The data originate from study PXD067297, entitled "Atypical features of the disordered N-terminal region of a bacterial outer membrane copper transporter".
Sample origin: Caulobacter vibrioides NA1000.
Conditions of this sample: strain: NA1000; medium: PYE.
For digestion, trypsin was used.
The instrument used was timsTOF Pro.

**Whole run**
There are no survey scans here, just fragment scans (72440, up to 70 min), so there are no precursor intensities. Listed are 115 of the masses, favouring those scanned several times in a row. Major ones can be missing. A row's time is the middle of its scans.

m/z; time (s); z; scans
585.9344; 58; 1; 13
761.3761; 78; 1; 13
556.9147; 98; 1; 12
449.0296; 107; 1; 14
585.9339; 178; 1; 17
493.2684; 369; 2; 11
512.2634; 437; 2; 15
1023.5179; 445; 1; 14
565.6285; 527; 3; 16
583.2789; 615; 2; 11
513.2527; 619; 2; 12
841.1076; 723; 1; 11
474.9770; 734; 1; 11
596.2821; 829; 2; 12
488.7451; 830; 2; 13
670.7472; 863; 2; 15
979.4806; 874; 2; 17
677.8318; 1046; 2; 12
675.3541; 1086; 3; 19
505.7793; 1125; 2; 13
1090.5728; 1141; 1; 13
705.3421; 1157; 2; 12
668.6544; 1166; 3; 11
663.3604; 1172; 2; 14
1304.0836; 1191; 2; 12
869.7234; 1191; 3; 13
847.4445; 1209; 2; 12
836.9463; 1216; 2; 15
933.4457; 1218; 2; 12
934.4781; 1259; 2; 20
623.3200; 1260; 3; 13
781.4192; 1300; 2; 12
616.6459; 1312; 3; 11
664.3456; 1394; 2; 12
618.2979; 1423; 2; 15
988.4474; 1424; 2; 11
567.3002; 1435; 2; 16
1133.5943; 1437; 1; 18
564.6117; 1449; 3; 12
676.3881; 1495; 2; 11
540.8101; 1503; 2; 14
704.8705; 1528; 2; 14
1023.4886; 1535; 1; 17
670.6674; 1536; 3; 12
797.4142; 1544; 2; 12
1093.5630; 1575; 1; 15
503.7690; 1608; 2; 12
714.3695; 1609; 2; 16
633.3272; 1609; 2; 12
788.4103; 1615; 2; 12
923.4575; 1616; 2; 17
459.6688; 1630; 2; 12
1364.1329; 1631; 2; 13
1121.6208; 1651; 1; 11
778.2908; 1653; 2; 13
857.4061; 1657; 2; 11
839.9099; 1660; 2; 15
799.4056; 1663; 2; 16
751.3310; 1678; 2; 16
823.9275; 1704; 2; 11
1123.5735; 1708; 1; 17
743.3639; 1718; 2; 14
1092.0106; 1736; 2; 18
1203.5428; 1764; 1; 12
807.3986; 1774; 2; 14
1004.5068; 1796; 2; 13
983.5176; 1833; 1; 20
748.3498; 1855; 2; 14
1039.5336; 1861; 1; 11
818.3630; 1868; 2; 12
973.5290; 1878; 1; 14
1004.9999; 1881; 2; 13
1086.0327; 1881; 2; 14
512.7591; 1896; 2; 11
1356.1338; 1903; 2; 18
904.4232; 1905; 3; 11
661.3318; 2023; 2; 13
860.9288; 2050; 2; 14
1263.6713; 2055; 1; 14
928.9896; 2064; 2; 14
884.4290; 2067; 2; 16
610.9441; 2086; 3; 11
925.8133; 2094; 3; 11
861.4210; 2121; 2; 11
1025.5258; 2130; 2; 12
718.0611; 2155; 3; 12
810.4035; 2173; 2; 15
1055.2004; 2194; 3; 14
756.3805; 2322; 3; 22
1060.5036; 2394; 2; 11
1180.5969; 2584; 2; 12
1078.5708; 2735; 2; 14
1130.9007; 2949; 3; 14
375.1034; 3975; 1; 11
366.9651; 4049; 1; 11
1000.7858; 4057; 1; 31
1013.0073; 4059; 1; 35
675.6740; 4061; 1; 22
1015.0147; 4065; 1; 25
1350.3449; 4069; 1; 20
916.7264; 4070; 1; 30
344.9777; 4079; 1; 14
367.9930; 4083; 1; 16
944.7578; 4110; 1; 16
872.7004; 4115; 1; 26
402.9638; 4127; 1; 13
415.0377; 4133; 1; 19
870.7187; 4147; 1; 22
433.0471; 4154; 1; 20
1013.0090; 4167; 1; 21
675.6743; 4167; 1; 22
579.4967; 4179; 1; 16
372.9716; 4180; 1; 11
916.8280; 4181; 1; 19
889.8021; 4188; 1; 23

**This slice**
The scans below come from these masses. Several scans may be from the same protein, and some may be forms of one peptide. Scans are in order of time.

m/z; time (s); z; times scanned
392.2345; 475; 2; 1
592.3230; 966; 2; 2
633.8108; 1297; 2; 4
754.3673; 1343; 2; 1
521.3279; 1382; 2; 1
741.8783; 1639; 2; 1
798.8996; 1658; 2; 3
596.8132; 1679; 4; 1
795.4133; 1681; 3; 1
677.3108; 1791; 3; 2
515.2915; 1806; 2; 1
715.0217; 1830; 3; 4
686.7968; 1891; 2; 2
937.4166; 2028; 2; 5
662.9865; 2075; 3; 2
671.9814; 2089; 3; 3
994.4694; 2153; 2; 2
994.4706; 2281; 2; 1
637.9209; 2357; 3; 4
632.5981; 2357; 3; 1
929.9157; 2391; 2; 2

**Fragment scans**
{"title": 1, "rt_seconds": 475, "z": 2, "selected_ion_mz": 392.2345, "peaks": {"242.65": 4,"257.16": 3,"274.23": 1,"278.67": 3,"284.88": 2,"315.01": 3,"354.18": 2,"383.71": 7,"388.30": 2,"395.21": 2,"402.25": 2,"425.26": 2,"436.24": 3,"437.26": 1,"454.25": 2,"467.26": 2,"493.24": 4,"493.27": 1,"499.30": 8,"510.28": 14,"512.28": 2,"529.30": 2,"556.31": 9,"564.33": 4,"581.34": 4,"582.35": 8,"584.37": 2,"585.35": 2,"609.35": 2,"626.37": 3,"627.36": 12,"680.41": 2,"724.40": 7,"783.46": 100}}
Ion assignments: 783.46: precursor | 510.28: b6 | 627.36: y7 | 556.31: y6 | 499.30: y5 | 493.24: b6-NH3 | 278.67: y6++ | 436.24: b5-NH3 | 257.16: y2-NH3 | 609.35: b7 | 402.25: y4
Top candidate: RAGPAGVR 99%
Protein: TonB-dependent outer membrane receptor (CCNA_01155, A0A0H3C8S1)

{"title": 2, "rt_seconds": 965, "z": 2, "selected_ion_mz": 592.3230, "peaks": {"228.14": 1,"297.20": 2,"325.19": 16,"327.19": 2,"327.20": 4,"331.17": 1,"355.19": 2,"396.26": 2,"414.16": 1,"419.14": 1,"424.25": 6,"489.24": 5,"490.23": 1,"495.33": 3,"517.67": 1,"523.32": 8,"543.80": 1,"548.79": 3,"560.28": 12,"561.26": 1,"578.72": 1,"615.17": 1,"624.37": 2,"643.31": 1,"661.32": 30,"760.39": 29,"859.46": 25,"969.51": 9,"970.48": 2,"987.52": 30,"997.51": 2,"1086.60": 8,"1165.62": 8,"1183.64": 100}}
Ion assignments: 1183.64: precursor | 661.32: y6 | 987.52: y9 | 760.39: y7 | 859.46: y8 | 325.19: b3 | 560.28: y5 | 969.51: y9-H2O | 523.32: b5 | 1086.60: y10 | 424.25: b4 | 489.24: y4 | 327.20: internal VQV | 495.33: a5 | 624.37: b6 | 297.20: a3 | 396.26: a4 | 543.80: y10++ | 331.17: y6++
Top candidate: PVQVVTAEQGR 99%
Protein: TonB-dependent outer membrane receptor (CCNA_01155, A0A0H3C8S1)

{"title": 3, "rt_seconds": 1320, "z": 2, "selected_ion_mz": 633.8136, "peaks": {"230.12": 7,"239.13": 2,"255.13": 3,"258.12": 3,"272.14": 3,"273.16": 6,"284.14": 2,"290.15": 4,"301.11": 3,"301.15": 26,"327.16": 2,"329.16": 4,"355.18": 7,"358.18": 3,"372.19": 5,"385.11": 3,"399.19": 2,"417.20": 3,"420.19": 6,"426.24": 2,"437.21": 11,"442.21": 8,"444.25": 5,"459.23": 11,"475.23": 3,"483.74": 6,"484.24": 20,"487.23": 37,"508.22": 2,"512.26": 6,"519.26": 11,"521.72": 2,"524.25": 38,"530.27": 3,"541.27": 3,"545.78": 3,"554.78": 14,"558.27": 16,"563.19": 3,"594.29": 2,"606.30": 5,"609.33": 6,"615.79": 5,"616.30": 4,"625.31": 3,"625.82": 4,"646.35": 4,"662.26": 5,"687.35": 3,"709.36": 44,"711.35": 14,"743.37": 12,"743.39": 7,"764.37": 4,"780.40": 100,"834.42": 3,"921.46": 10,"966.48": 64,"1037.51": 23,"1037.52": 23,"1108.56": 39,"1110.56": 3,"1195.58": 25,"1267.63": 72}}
Ion assignments: 780.40: y6 | 966.48: y7 | 709.36: y5 | 1108.56: y9 | 524.25: y4 | 487.23: b5 | 301.15: b4 | 1195.58: y10 | 1037.52: y8 | 558.27: b6 | 554.78: y9++ | 459.23: a5 | 519.26: y8++ | 437.21: y3 | 355.18: y5++ | 230.12: b3 | 743.39: b7 | 483.74: y7++ | 420.19: y3-NH3 | 372.19: b7++ | 290.15: y2 | 329.16: internal AAW | 475.23: y7-NH3++ | 530.27: a6 | 258.12: internal AW | 545.78: y9-H2O++ | 625.31: precursor-NH3++
Top candidate: ASAAWAK(cam)SFDR 90%
Protein: TonB-dependent outer membrane receptor (CCNA_01155, A0A0H3C8S1)

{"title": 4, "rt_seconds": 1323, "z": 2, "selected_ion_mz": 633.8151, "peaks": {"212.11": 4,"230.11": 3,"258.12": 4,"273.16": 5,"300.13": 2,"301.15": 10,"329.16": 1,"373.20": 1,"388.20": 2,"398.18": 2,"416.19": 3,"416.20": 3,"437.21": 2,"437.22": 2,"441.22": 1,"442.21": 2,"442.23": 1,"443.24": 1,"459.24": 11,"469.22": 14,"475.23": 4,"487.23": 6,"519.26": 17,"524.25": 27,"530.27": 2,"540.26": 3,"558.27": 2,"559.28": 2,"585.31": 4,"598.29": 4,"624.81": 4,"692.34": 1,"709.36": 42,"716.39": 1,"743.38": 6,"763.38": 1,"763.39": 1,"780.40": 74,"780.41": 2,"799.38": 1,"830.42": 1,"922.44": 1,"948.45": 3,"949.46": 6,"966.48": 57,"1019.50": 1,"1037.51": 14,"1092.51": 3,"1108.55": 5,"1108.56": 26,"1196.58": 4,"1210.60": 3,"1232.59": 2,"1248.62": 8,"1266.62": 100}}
Same precursor as scan 3 and at about the same time. The peaks in common include scan 3's y3, y4, y5, y6, y7, y8, y8++ and y9.
Ion assignments: 1266.62: precursor | 780.40: y6 | 966.48: y7 | 709.36: y5 | 524.25: y4 | 1108.56: y9 | 519.26: y8++ | 1037.51: y8 | 469.22: b5-H2O | 459.24: a5 | 301.15: b4 | 487.23: b5 | 949.46: y7-NH3 | 743.38: b7 | 273.16: a4 | 598.29: y10++ | 624.81: precursor-H2O++ | 475.23: y7-NH3++ | 258.12: internal AW | 212.11: b3-H2O | 948.45: y7-H2O | 540.26: b6-H2O | 230.11: b3 | 1092.51: b10 | 416.19: internal SAAW | 558.27: b6 | 530.27: a6 | 437.22: y3 | 763.38: y6-NH3 | 830.42: b8 | 692.34: y5-NH3 | 443.24: internal WAK(cam) | 1019.50: y8-H2O
Top candidate: ASAAWAK(cam)SFDR 90%
Protein: TonB-dependent outer membrane receptor (CCNA_01155, A0A0H3C8S1)

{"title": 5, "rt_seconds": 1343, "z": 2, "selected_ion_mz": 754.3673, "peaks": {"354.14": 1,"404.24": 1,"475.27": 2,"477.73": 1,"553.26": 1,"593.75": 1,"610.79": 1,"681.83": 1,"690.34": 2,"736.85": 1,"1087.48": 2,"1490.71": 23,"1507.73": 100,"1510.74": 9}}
Ion assignments: 1507.73: precursor | 475.27: y4 | 1087.48: b11-NH3 | 690.34: y13++ | 404.24: y3 | 681.83: y13-NH3++ | 354.14: b4-H2O
Top candidate: QGGEEFRASAAWAK 60%
Protein: TonB-dependent outer membrane receptor (CCNA_01155, A0A0H3C8S1), if the peptide is right

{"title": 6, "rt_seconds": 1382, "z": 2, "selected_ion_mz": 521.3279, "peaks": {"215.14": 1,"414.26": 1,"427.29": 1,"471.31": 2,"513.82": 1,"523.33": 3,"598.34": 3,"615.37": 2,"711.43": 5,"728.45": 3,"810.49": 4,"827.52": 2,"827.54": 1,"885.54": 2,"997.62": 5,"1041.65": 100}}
Ion assignments: 1041.65: precursor | 711.43: y6-NH3 | 810.49: y7-NH3 | 598.34: y5-NH3 | 728.45: y6 | 615.37: y5 | 827.52: y7 | 414.26: y7++ | 427.29: b4 | 215.14: b2
Top candidate: TLVLLNGRR 75%; TLVLINGRR 10%
The I/L forms fit the peaks equally well.
Protein: TonB-dependent outer membrane receptor (CCNA_01155, A0A0H3C8S1)

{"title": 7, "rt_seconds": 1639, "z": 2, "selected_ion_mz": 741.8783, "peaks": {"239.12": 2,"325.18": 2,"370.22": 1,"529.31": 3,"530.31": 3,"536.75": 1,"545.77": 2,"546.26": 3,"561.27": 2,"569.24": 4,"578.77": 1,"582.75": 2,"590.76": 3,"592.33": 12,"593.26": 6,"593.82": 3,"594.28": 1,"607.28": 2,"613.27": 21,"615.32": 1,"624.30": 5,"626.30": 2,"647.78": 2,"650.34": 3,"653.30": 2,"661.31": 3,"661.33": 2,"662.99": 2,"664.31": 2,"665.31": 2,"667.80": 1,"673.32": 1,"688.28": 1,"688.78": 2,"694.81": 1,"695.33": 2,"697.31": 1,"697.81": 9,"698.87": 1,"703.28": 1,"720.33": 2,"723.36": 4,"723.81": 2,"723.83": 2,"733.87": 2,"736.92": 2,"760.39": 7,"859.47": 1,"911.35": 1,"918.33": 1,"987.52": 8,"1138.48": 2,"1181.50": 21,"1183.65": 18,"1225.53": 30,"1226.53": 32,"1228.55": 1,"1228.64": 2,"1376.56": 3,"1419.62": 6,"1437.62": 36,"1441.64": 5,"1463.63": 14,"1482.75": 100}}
Against scan 2, the neutral mass is about 299.11 Da heavier. Recurring here: scan 2's y6, y7, y8 and y9. Moved by the same mass: that scan's b3 to 624.30 (b6 here), b4 to 723.36 (b7 here).
Ion assignments: 1482.75: precursor | 1183.65: y11 | 592.33: y11++ | 987.52: y9 | 760.39: y7 | 624.30: b6 | 723.36: b7 | 661.33: y6 | 607.28: b6-NH3 | 859.47: y8
Top candidate: SPDPVQVVTAEQGR 75%
Protein: TonB-dependent outer membrane receptor (CCNA_01155, A0A0H3C8S1), if the peptide is right

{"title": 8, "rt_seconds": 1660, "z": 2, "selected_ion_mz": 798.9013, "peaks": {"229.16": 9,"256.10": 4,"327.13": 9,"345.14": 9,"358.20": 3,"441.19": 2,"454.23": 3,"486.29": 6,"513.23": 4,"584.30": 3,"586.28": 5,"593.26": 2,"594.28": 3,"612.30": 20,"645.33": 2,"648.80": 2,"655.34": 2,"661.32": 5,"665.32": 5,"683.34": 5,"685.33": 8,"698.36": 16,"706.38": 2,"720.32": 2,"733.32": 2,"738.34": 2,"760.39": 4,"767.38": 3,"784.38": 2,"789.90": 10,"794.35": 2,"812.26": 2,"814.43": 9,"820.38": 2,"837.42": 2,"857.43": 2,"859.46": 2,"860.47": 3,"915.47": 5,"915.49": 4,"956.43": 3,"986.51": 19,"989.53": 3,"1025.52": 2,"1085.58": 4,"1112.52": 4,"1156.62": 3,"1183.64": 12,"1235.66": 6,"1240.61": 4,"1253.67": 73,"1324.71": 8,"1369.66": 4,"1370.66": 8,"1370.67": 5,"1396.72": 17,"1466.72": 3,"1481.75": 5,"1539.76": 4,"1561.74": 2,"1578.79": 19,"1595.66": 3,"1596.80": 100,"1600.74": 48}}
Compared with scan 2, this peptide measures about 413.16 Da heavier. Recurring here: scan 2's y6, y7 and y8. Shifted by that mass: scan 2's b3 to 738.34 (b7 here).
Ion assignments: 1596.80: precursor | 698.36: y13++ | 1183.64: y11 | 789.90: precursor-H2O++ | 661.32: y6 | 760.39: y7 | 859.46: y8 | 593.26: b6-NH3 | 738.34: b7 | 820.38: b8-NH3
Top candidate: NSPDPVQVVTAEQGR 90%
Protein: TonB-dependent outer membrane receptor (CCNA_01155, A0A0H3C8S1)

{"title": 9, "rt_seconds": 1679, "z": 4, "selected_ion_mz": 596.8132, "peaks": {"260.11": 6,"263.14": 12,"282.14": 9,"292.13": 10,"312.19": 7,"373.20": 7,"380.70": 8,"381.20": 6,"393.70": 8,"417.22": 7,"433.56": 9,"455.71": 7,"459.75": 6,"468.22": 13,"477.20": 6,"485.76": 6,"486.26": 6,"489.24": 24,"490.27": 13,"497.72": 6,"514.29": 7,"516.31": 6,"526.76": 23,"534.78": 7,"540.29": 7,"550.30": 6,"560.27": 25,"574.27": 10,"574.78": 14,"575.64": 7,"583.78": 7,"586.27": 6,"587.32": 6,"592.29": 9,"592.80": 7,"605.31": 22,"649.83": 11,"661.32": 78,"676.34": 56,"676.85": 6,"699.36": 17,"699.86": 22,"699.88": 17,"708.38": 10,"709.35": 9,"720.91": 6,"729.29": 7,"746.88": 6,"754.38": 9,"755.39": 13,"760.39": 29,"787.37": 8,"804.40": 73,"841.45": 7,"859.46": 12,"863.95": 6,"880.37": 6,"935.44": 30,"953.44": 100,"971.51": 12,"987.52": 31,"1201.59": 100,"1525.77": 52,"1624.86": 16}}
Compared with scan 8, the neutral mass is about 787.44 Da heavier. Shared peaks include that scan's y6, y7 and y8. Shifted by that mass: that scan's b7 to 1525.77 (b13 here).
Ion assignments: 1201.59: b10 | 661.32: y6 | 804.40: b14-NH3++ | 1525.77: b13 | 987.52: y9 | 760.39: y7 | 560.27: y5 | 489.24: y4 | 699.36: b12++ | 1624.86: b14 | 859.46: y8 | 971.51: b8-H2O | 649.83: b11++ | 754.38: b13-H2O++ | 592.29: b10-H2O++ | 433.56: b11+++ | 380.70: y7++ | 534.78: b9-H2O++ | 841.45: y8-H2O | 486.26: b8-H2O++ | 485.76: y9-NH3++
Top candidate: IKRNEFNSPDPVQVVTAEQGR 90%
Protein: TonB-dependent outer membrane receptor (CCNA_01155, A0A0H3C8S1)

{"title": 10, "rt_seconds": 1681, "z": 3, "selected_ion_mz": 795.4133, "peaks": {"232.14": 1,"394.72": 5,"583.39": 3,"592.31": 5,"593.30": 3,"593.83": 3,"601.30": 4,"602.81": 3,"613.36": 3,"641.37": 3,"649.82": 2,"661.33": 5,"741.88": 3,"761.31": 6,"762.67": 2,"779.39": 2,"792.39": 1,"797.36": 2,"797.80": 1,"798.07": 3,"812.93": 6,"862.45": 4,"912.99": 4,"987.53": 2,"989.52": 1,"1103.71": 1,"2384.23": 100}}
The same neutral mass as scan 9, in a different charge state and at about the same time. The peaks in common include that scan's b11++, y6 and y9.
Ion assignments: 2384.23: precursor | 812.93: b14++ | 394.72: b6++ | 661.33: y6 | 601.30: b10++ | 862.45: b15++ | 912.99: b16++ | 641.37: b5 | 741.88: y14++ | 649.82: b11++ | 987.53: y9 | 232.14: y2 | 989.52: b8
Top candidate: IKRNEFNSPDPVQVVTAEQGR 99%
Protein: TonB-dependent outer membrane receptor (CCNA_01155, A0A0H3C8S1)

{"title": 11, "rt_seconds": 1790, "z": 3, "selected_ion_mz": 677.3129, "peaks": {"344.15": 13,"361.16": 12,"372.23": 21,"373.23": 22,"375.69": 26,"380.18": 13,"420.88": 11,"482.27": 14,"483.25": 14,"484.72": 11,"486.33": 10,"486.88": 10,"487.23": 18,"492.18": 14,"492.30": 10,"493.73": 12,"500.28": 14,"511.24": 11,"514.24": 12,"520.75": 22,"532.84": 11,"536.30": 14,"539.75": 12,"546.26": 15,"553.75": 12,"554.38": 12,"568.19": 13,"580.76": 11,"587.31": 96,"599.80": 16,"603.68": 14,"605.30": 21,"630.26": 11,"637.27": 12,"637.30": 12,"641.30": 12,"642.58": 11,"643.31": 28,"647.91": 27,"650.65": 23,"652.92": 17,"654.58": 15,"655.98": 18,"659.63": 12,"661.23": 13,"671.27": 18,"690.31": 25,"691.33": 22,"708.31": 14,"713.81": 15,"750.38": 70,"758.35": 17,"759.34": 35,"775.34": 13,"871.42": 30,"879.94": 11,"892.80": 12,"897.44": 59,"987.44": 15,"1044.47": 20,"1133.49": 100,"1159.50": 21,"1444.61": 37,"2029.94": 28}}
Ion assignments: 1133.49: b10 | 587.31: y5 | 750.38: y6 | 897.44: y7 | 871.42: b8 | 643.31: b6 | 375.69: y6++ | 1159.50: y9 | 372.23: y3 | 1044.47: y8 | 655.98: precursor-CH4SO+++ | 487.23: b4 | 758.35: b7 | 713.81: b12-NH3++ | 482.27: y4-H2O | 500.28: y4 | 483.25: y4-NH3 | 344.15: internal DLD | 514.24: y8-NH3++ | 493.73: b9++ | 484.72: b9-H2O++
Top candidate: RNTDGVDLDM(ox)FYSQPQK 99%
Protein: TonB-dependent outer membrane receptor (CCNA_01155, A0A0H3C8S1)

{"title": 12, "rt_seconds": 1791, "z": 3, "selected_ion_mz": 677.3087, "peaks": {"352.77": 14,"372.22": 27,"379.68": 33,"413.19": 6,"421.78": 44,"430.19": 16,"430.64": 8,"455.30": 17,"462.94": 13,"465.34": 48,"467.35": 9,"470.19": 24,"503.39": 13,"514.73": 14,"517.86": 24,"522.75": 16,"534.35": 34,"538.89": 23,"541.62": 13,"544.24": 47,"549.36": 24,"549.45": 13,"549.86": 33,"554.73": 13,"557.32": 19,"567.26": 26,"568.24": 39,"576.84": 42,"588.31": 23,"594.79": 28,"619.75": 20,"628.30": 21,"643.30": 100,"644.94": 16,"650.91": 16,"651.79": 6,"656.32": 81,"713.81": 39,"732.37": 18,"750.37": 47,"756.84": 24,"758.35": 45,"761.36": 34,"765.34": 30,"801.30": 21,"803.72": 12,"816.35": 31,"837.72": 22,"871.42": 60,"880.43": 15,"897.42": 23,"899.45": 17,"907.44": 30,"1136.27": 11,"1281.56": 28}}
Same precursor as scan 11 and at about the same time. Shared peaks include scan 11's b6, b7, b8, y3 and y6.
Ion assignments: 643.30: b6 | 871.42: b8 | 544.24: b5 | 750.37: y6 | 758.35: b7 | 713.81: b12-NH3++ | 379.68: b7++ | 372.22: y3 | 567.26: b10++ | 756.84: b13-H2O++ | 732.37: y6-H2O | 522.75: y8++ | 880.43: y7-NH3
Top candidate: RNTDGVDLDM(ox)FYSQPQK 99%
Protein: TonB-dependent outer membrane receptor (CCNA_01155, A0A0H3C8S1)

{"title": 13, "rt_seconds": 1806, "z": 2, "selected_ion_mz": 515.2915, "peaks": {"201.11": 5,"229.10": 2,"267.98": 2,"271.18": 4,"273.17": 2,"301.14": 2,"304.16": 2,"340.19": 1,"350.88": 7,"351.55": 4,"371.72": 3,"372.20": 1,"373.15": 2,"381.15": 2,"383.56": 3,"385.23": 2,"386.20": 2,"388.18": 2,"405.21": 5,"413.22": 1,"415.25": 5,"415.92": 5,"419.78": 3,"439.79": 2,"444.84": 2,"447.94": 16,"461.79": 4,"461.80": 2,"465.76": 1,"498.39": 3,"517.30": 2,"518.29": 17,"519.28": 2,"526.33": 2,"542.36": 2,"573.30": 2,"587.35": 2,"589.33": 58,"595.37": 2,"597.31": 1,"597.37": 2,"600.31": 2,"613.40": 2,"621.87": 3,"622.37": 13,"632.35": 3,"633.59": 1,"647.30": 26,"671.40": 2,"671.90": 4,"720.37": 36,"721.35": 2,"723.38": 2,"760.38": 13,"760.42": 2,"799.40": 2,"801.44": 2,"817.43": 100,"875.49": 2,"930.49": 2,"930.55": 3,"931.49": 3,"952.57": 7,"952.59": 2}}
Ion assignments: 817.43: y7 | 589.33: y5 | 720.37: y6 | 518.29: y4 | 405.21: y3 | 201.11: internal PM-CO | 930.49: y8 | 229.10: internal PM | 304.16: y2 | 799.40: y7-H2O | 388.18: y3-NH3 | 413.22: internal LPMA | 465.76: y8++
Top candidate: VLPMAITER 99%
Protein: TonB-dependent outer membrane receptor (CCNA_01155, A0A0H3C8S1)

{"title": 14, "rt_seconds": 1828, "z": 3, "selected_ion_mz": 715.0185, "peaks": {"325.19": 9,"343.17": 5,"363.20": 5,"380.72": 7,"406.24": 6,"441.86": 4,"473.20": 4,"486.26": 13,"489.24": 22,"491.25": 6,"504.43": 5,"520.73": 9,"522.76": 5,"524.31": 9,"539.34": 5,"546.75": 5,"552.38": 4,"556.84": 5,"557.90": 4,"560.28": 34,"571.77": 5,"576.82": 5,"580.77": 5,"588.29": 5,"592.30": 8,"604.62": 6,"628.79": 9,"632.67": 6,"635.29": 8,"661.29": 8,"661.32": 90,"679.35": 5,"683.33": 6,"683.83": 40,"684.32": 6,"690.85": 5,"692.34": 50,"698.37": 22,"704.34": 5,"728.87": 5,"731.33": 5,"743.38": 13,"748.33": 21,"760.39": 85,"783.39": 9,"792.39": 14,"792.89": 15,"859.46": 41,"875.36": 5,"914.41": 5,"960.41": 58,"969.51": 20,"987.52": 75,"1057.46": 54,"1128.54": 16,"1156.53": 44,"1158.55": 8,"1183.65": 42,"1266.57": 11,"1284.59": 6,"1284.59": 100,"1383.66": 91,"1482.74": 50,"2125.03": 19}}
Compared with scan 10, the neutral mass is about 241.18 Da lighter. Shared peaks include scan 10's y6 and y9. Shifted by that mass, divided by the ion's charge: that scan's b8 to 748.33 (b6 here), b14++ to 692.34 (b12++ here), b16++ to 792.39 (b14++ here).
Ion assignments: 1284.59: b11 | 1383.66: b12 | 661.32: y6 | 760.39: y7 | 987.52: y9 | 960.41: b8 | 1057.46: b9 | 1482.74: b13 | 692.34: b12++ | 1156.53: b10 | 1183.65: y11 | 859.46: y8 | 683.83: b12-NH3++ | 560.28: y5 | 698.37: y13++ | 489.24: y4 | 748.33: b6 | 969.51: y9-H2O | 1128.54: a10 | 792.89: b14++ 13C | 792.39: b14++ | 743.38: y7-NH3 | 1266.57: b11-H2O | 520.73: b9-NH3++ | 783.39: b14-H2O++ | 683.33: b12-H2O++ | 343.17: y3-NH3
Top candidate: RNEFNSPDPVQVVTAEQGR 99%
Protein: TonB-dependent outer membrane receptor (CCNA_01155, A0A0H3C8S1)

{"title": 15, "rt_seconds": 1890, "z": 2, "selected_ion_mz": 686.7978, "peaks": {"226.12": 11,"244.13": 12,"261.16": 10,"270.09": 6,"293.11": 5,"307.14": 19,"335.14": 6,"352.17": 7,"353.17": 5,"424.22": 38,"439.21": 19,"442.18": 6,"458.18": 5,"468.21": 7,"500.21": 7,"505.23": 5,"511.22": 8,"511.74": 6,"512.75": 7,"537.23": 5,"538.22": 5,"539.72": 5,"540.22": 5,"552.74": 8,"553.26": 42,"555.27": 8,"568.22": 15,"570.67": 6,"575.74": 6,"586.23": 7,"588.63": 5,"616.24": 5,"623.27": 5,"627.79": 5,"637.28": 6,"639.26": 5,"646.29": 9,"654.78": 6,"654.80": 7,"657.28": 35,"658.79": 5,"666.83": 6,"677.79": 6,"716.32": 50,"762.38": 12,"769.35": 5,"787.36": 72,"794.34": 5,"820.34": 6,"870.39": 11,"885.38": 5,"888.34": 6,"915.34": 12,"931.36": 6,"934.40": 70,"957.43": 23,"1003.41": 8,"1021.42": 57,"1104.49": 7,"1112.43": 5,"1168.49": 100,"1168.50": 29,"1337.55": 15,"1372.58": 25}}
Ion assignments: 787.36: y6 | 934.40: y7 | 1021.42: y8 | 716.32: y5 | 553.26: y4 | 424.22: y3 | 657.28: b6 | 1168.50: y9 | 1372.58: precursor | 957.43: y8-CH4SO | 439.21: b4 | 568.22: b5-H2O | 244.13: y2-NH3 | 261.16: y2 | 511.22: y8++ | 1003.41: y8-H2O | 352.17: b3 | 654.80: precursor-CH4SO++ | 1104.49: y9-CH4SO | 586.23: b5 | 677.79: precursor-H2O++ | 820.34: b7 | 931.36: b8-H2O | 575.74: y9-H2O++ | 639.26: b6-H2O | 769.35: y6-H2O | 1112.43: b9 | 293.11: internal YE | 885.38: b8-CH4SO
Top candidate: GFFSM(ox)AYEYNK 99%
Protein: TonB-dependent outer membrane receptor (CCNA_01155, A0A0H3C8S1)

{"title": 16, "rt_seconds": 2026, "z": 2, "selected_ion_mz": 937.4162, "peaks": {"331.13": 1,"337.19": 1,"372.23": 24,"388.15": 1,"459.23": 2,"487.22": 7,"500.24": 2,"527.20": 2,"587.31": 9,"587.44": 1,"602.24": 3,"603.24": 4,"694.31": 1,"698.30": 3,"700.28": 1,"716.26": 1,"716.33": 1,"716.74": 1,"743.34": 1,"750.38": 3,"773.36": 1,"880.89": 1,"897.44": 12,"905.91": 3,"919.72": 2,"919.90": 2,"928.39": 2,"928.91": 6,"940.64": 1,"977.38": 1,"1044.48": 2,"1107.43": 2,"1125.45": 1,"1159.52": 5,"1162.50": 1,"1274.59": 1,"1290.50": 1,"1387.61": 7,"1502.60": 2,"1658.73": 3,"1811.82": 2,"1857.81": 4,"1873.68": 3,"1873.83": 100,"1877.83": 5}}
Compared with scan 12, this peptide measures about 156.09 Da lighter. Recurring here: that scan's y3 and y6. Moved by the same mass: scan 12's b5 to 388.15 (b4 here), b6 to 487.22 (b5 here).
Ion assignments: 1873.83: precursor | 372.23: y3 | 897.44: y7 | 587.31: y5 | 487.22: b5 | 1387.61: y11 | 928.91: precursor-NH3++ | 1159.52: y9 | 602.24: b6 | 750.38: y6 | 1658.73: y14 | 698.30: b7-NH3 | 1044.48: y8 | 1107.43: b10-NH3 | 1502.60: b13 | 388.15: b4 | 331.13: b3 | 977.38: b9 | 694.31: y11++
Top candidate: NTDGVDLDM(ox)FYSQPQK 99%
Protein: TonB-dependent outer membrane receptor (CCNA_01155, A0A0H3C8S1)

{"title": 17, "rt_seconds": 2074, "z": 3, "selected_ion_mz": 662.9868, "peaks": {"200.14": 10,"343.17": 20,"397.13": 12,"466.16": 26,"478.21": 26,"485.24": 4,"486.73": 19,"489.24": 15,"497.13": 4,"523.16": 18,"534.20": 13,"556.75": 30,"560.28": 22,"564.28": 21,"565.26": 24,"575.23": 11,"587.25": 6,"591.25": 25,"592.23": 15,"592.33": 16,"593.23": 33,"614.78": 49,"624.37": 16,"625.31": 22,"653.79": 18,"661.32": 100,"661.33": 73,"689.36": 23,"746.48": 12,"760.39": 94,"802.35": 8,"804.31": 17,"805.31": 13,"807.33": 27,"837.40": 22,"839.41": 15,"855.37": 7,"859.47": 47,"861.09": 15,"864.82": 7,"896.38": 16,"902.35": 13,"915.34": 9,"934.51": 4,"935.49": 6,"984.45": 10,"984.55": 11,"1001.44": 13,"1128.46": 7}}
Relative to scan 14, the neutral mass is about 156.10 Da lighter. The peaks in common include scan 14's y4, y5, y6, y7 and y8. Shifted by that mass: scan 14's b6 to 592.23 (b5 here), b8 to 804.31 (b7 here).
Ion assignments: 661.32: y6 | 760.39: y7 | 859.47: y8 | 689.36: y13-H2O++ | 560.28: y5 | 343.17: y3-NH3 | 804.31: b7 | 592.33: y11++ | 624.37: internal PVQVVT | 489.24: y4 | 592.23: b5
Top candidate: NEFNSPDPVQVVTAEQGR 90%
Protein: TonB-dependent outer membrane receptor (CCNA_01155, A0A0H3C8S1)

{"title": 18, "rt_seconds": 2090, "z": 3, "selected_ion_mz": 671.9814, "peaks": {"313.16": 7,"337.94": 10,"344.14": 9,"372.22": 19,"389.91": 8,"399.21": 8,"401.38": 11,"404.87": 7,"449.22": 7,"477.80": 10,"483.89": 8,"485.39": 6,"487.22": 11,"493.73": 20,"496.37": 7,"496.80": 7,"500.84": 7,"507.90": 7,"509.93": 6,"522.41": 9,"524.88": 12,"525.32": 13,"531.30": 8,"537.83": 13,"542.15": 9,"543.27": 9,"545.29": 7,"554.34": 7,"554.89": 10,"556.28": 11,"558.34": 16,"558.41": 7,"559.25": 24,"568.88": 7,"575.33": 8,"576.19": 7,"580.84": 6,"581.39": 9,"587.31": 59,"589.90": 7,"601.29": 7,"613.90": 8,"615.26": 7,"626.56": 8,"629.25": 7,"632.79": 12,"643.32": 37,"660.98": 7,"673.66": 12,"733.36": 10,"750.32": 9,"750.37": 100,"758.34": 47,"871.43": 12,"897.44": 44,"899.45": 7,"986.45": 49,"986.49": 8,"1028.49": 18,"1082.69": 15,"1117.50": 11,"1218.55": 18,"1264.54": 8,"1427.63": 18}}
Relative to scan 12, this peptide measures about 15.98 Da lighter. The peaks in common include scan 12's b6, b7, b8, y3 and y6.
Ion assignments: 750.37: y6 | 587.31: y5 | 986.45: b9 | 758.34: b7 | 897.44: y7 | 643.32: b6 | 559.25: b10++ | 493.73: b9++ | 372.22: y3 | 1427.63: b12 | 1028.49: y8 | 871.43: b8 | 632.79: b11++ | 1117.50: b10 | 487.22: b4 | 733.36: y6-NH3 | 344.14: internal DLD | 313.16: b6-H2O++ | 449.22: y7++
Top candidate: RNTDGVDLDMFYSQPQK 99%
Protein: TonB-dependent outer membrane receptor (CCNA_01155, A0A0H3C8S1)

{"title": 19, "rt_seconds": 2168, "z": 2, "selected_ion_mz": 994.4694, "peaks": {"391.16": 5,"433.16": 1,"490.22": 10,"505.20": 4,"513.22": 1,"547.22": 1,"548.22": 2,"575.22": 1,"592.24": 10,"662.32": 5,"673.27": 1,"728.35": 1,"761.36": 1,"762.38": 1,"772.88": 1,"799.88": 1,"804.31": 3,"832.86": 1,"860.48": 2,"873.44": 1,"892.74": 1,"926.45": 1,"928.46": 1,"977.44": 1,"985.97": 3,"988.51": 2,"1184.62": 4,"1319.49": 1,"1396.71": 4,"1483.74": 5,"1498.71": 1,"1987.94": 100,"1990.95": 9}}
Relative to scan 17, the neutral mass is about 0.99 Da heavier. Shared peaks include that scan's b5 and b7. Shifted by that mass: that scan's y4 to 490.22, y6 to 662.32.
Ion assignments: 1987.94: precursor | 490.22: y4 | 592.24: b5 | 1483.74: y14 | 391.16: b3 | 662.32: y6 | 505.20: b4 | 1184.62: y11 | 1396.71: y13 | 985.97: precursor-NH3++ | 804.31: b7 | 988.51: y9 | 928.46: y17-H2O++ | 1498.71: b14 | 575.22: b5-NH3
Top candidate: NEFNSPDPVQVVTAEQ(deam)GR 85%
Protein: TonB-dependent outer membrane receptor (CCNA_01155, A0A0H3C8S1)

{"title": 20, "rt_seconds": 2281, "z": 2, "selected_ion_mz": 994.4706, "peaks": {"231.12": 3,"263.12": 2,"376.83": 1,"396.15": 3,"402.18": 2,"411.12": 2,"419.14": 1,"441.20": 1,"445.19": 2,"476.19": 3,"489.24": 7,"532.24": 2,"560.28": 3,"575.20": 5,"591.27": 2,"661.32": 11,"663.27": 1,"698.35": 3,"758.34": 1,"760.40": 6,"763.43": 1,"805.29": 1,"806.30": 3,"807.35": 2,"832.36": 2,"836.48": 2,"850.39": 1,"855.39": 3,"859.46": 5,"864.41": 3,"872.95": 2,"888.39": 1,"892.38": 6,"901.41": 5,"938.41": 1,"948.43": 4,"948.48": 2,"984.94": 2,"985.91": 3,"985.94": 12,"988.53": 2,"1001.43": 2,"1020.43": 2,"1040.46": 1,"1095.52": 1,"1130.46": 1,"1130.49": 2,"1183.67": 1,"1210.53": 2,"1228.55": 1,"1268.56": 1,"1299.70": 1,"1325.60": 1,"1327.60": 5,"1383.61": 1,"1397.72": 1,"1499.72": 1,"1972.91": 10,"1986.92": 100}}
Compared with scan 17, this peptide measures about 0.99 Da heavier. Shared peaks include that scan's y4, y5, y6, y7 and y8. Shifted by that mass: scan 17's b7 to 805.29.
Ion assignments: 985.94: precursor-NH3++ | 661.32: y6 | 489.24: y4 | 760.40: y7 | 575.20: b5-H2O | 1327.60: b12 | 859.46: y8 | 560.28: y5 | 698.35: y13++ | 1210.53: b11-H2O | 1001.43: b9 | 1228.55: b11 | 1499.72: b14 | 805.29: b7
Top candidate: N(deam)EFNSPDPVQVVTAEQGR 70%; NEFN(deam)SPDPVQVVTAEQGR 20%
Localization is not certain.
Protein: TonB-dependent outer membrane receptor (CCNA_01155, A0A0H3C8S1)

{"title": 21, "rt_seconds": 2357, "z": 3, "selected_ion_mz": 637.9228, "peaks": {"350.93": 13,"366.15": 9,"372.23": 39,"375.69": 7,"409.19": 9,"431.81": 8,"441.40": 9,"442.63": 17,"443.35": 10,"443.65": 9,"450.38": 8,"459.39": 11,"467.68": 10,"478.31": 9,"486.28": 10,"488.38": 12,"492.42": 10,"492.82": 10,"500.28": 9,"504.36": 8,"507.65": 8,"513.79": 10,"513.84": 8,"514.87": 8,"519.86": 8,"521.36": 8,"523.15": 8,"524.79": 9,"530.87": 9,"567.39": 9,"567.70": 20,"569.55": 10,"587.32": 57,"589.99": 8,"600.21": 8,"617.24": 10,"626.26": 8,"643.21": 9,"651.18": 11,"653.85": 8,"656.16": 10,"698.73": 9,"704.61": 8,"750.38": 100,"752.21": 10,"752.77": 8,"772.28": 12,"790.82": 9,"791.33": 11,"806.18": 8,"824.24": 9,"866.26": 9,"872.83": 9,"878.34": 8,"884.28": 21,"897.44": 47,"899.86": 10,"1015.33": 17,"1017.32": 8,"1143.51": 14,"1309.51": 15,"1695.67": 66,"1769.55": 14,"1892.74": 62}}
Ion assignments: 750.38: y6 | 587.32: y5 | 897.44: y7 | 372.23: y3 | 1015.33: b9 | 791.33: y13++ | 500.28: y4 | 375.69: y6++
Top candidate: NTDGVDLDM(ox)FYSQPQK, carrying a calcium ion in place of two protons (+37.947 Da) at an undetermined site 40%
Protein: TonB-dependent outer membrane receptor (CCNA_01155, A0A0H3C8S1), if the peptide is right

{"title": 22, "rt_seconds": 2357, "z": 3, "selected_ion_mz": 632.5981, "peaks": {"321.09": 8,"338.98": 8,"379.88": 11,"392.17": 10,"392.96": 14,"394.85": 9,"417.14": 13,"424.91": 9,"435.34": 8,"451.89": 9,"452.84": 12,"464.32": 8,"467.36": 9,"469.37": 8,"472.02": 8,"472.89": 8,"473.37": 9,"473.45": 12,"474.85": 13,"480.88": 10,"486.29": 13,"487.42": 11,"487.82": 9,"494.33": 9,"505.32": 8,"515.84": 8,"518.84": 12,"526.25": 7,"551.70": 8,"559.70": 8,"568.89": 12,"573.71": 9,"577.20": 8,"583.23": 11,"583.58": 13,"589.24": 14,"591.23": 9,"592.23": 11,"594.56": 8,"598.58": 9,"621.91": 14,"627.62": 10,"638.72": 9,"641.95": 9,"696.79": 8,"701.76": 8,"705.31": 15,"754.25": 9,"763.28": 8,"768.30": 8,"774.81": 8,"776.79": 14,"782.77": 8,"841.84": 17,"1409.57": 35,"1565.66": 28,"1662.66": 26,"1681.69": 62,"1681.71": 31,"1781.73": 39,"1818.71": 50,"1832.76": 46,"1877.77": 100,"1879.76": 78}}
Ion assignments: no ion series assigned
Top candidate: unidentified

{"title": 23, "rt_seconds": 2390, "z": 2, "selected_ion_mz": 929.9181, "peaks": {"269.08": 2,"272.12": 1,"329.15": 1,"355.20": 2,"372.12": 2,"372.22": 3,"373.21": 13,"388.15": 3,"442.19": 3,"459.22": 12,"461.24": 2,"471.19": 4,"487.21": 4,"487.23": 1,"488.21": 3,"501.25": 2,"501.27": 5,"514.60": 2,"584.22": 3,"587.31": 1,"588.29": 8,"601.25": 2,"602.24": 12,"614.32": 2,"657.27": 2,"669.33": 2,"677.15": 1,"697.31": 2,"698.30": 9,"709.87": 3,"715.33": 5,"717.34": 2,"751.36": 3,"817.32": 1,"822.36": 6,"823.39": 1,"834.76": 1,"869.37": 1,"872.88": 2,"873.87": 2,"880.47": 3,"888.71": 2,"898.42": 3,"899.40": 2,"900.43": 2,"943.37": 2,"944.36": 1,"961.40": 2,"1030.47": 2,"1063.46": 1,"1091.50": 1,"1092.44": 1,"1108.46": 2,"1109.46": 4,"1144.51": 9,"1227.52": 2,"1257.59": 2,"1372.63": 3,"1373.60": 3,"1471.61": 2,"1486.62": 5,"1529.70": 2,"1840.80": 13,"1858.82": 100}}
Compared with scan 16, the neutral mass is about 15.00 Da lighter. The peaks in common include scan 16's b4, b5 and b6. Moved by the same mass: that scan's y9 to 1144.51, y11 to 1372.63.
Ion assignments: 1858.82: precursor | 373.21: y3 | 459.22: a5 | 602.24: b6 | 698.30: b7-NH3 | 1144.51: y9 | 588.29: y5 | 822.36: y14++ | 1486.62: b13 | 715.33: b7 | 501.27: y4 | 487.21: b5 | 1372.63: y11 | 751.36: y6 | 898.42: y7 | 388.15: b4 | 584.22: b6-H2O | 1257.59: y10 | 961.40: b9 | 697.31: b7-H2O | 943.37: b9-H2O | 355.20: y3-H2O | 1108.46: b10 | 872.88: y15++ | 944.36: b9-NH3 | 272.12: internal DGV
Top candidate: NTDGVDLDMFYSQPQ(deam)K 85%
Protein: TonB-dependent outer membrane receptor (CCNA_01155, A0A0H3C8S1)

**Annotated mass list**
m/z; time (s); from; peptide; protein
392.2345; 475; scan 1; RAGPAGVR; TonB-dependent outer membrane receptor (A0A0H3C8S1)
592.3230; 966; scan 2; PVQVVTAEQGR; TonB-dependent outer membrane receptor (A0A0H3C8S1)
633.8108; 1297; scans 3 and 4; ASAAWAK(cam)SFDR; TonB-dependent outer membrane receptor (A0A0H3C8S1)
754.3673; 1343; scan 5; QGGEEFRASAAWAK (uncertain); TonB-dependent outer membrane receptor (A0A0H3C8S1), if the peptide is right
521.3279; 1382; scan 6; TLVLLNGRR (I or L uncertain); TonB-dependent outer membrane receptor (A0A0H3C8S1)
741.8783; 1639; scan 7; SPDPVQVVTAEQGR (uncertain); TonB-dependent outer membrane receptor (A0A0H3C8S1), if the peptide is right
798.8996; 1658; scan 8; NSPDPVQVVTAEQGR; TonB-dependent outer membrane receptor (A0A0H3C8S1)
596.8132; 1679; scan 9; IKRNEFNSPDPVQVVTAEQGR; TonB-dependent outer membrane receptor (A0A0H3C8S1)
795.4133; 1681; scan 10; IKRNEFNSPDPVQVVTAEQGR; TonB-dependent outer membrane receptor (A0A0H3C8S1)
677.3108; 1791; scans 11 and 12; RNTDGVDLDM(ox)FYSQPQK; TonB-dependent outer membrane receptor (A0A0H3C8S1)
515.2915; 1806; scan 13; VLPMAITER; TonB-dependent outer membrane receptor (A0A0H3C8S1)
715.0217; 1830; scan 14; RNEFNSPDPVQVVTAEQGR; TonB-dependent outer membrane receptor (A0A0H3C8S1)
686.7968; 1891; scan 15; GFFSM(ox)AYEYNK; TonB-dependent outer membrane receptor (A0A0H3C8S1)
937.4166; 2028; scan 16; NTDGVDLDM(ox)FYSQPQK; TonB-dependent outer membrane receptor (A0A0H3C8S1)
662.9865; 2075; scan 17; NEFNSPDPVQVVTAEQGR; TonB-dependent outer membrane receptor (A0A0H3C8S1)
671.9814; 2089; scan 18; RNTDGVDLDMFYSQPQK; TonB-dependent outer membrane receptor (A0A0H3C8S1)
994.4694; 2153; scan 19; NEFNSPDPVQVVTAEQ(deam)GR; TonB-dependent outer membrane receptor (A0A0H3C8S1)
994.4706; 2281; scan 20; N(deam)EFNSPDPVQVVTAEQGR (site uncertain); TonB-dependent outer membrane receptor (A0A0H3C8S1)
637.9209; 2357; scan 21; NTDGVDLDM(ox)FYSQPQK plus a calcium ion in place of two protons (+37.947 Da), site not determined (only a guess); TonB-dependent outer membrane receptor (A0A0H3C8S1), if the peptide is right
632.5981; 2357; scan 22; unknown; -
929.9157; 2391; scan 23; NTDGVDLDMFYSQPQ(deam)K; TonB-dependent outer membrane receptor (A0A0H3C8S1)

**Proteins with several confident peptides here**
- Scans 1, 2, 3, 4, 6, 8, 9, 10, 11, 12, 13, 14, 15, 16, 17, 18, 19, 20 and 23: 12 peptides of TonB-dependent outer membrane receptor (CCNA_01155, A0A0H3C8S1). These scans cover residues 50-70, 122-137, 147-155, 182-198 and 206-227 of its 977 residues. Scans 5, 7 and 21 may belong here too.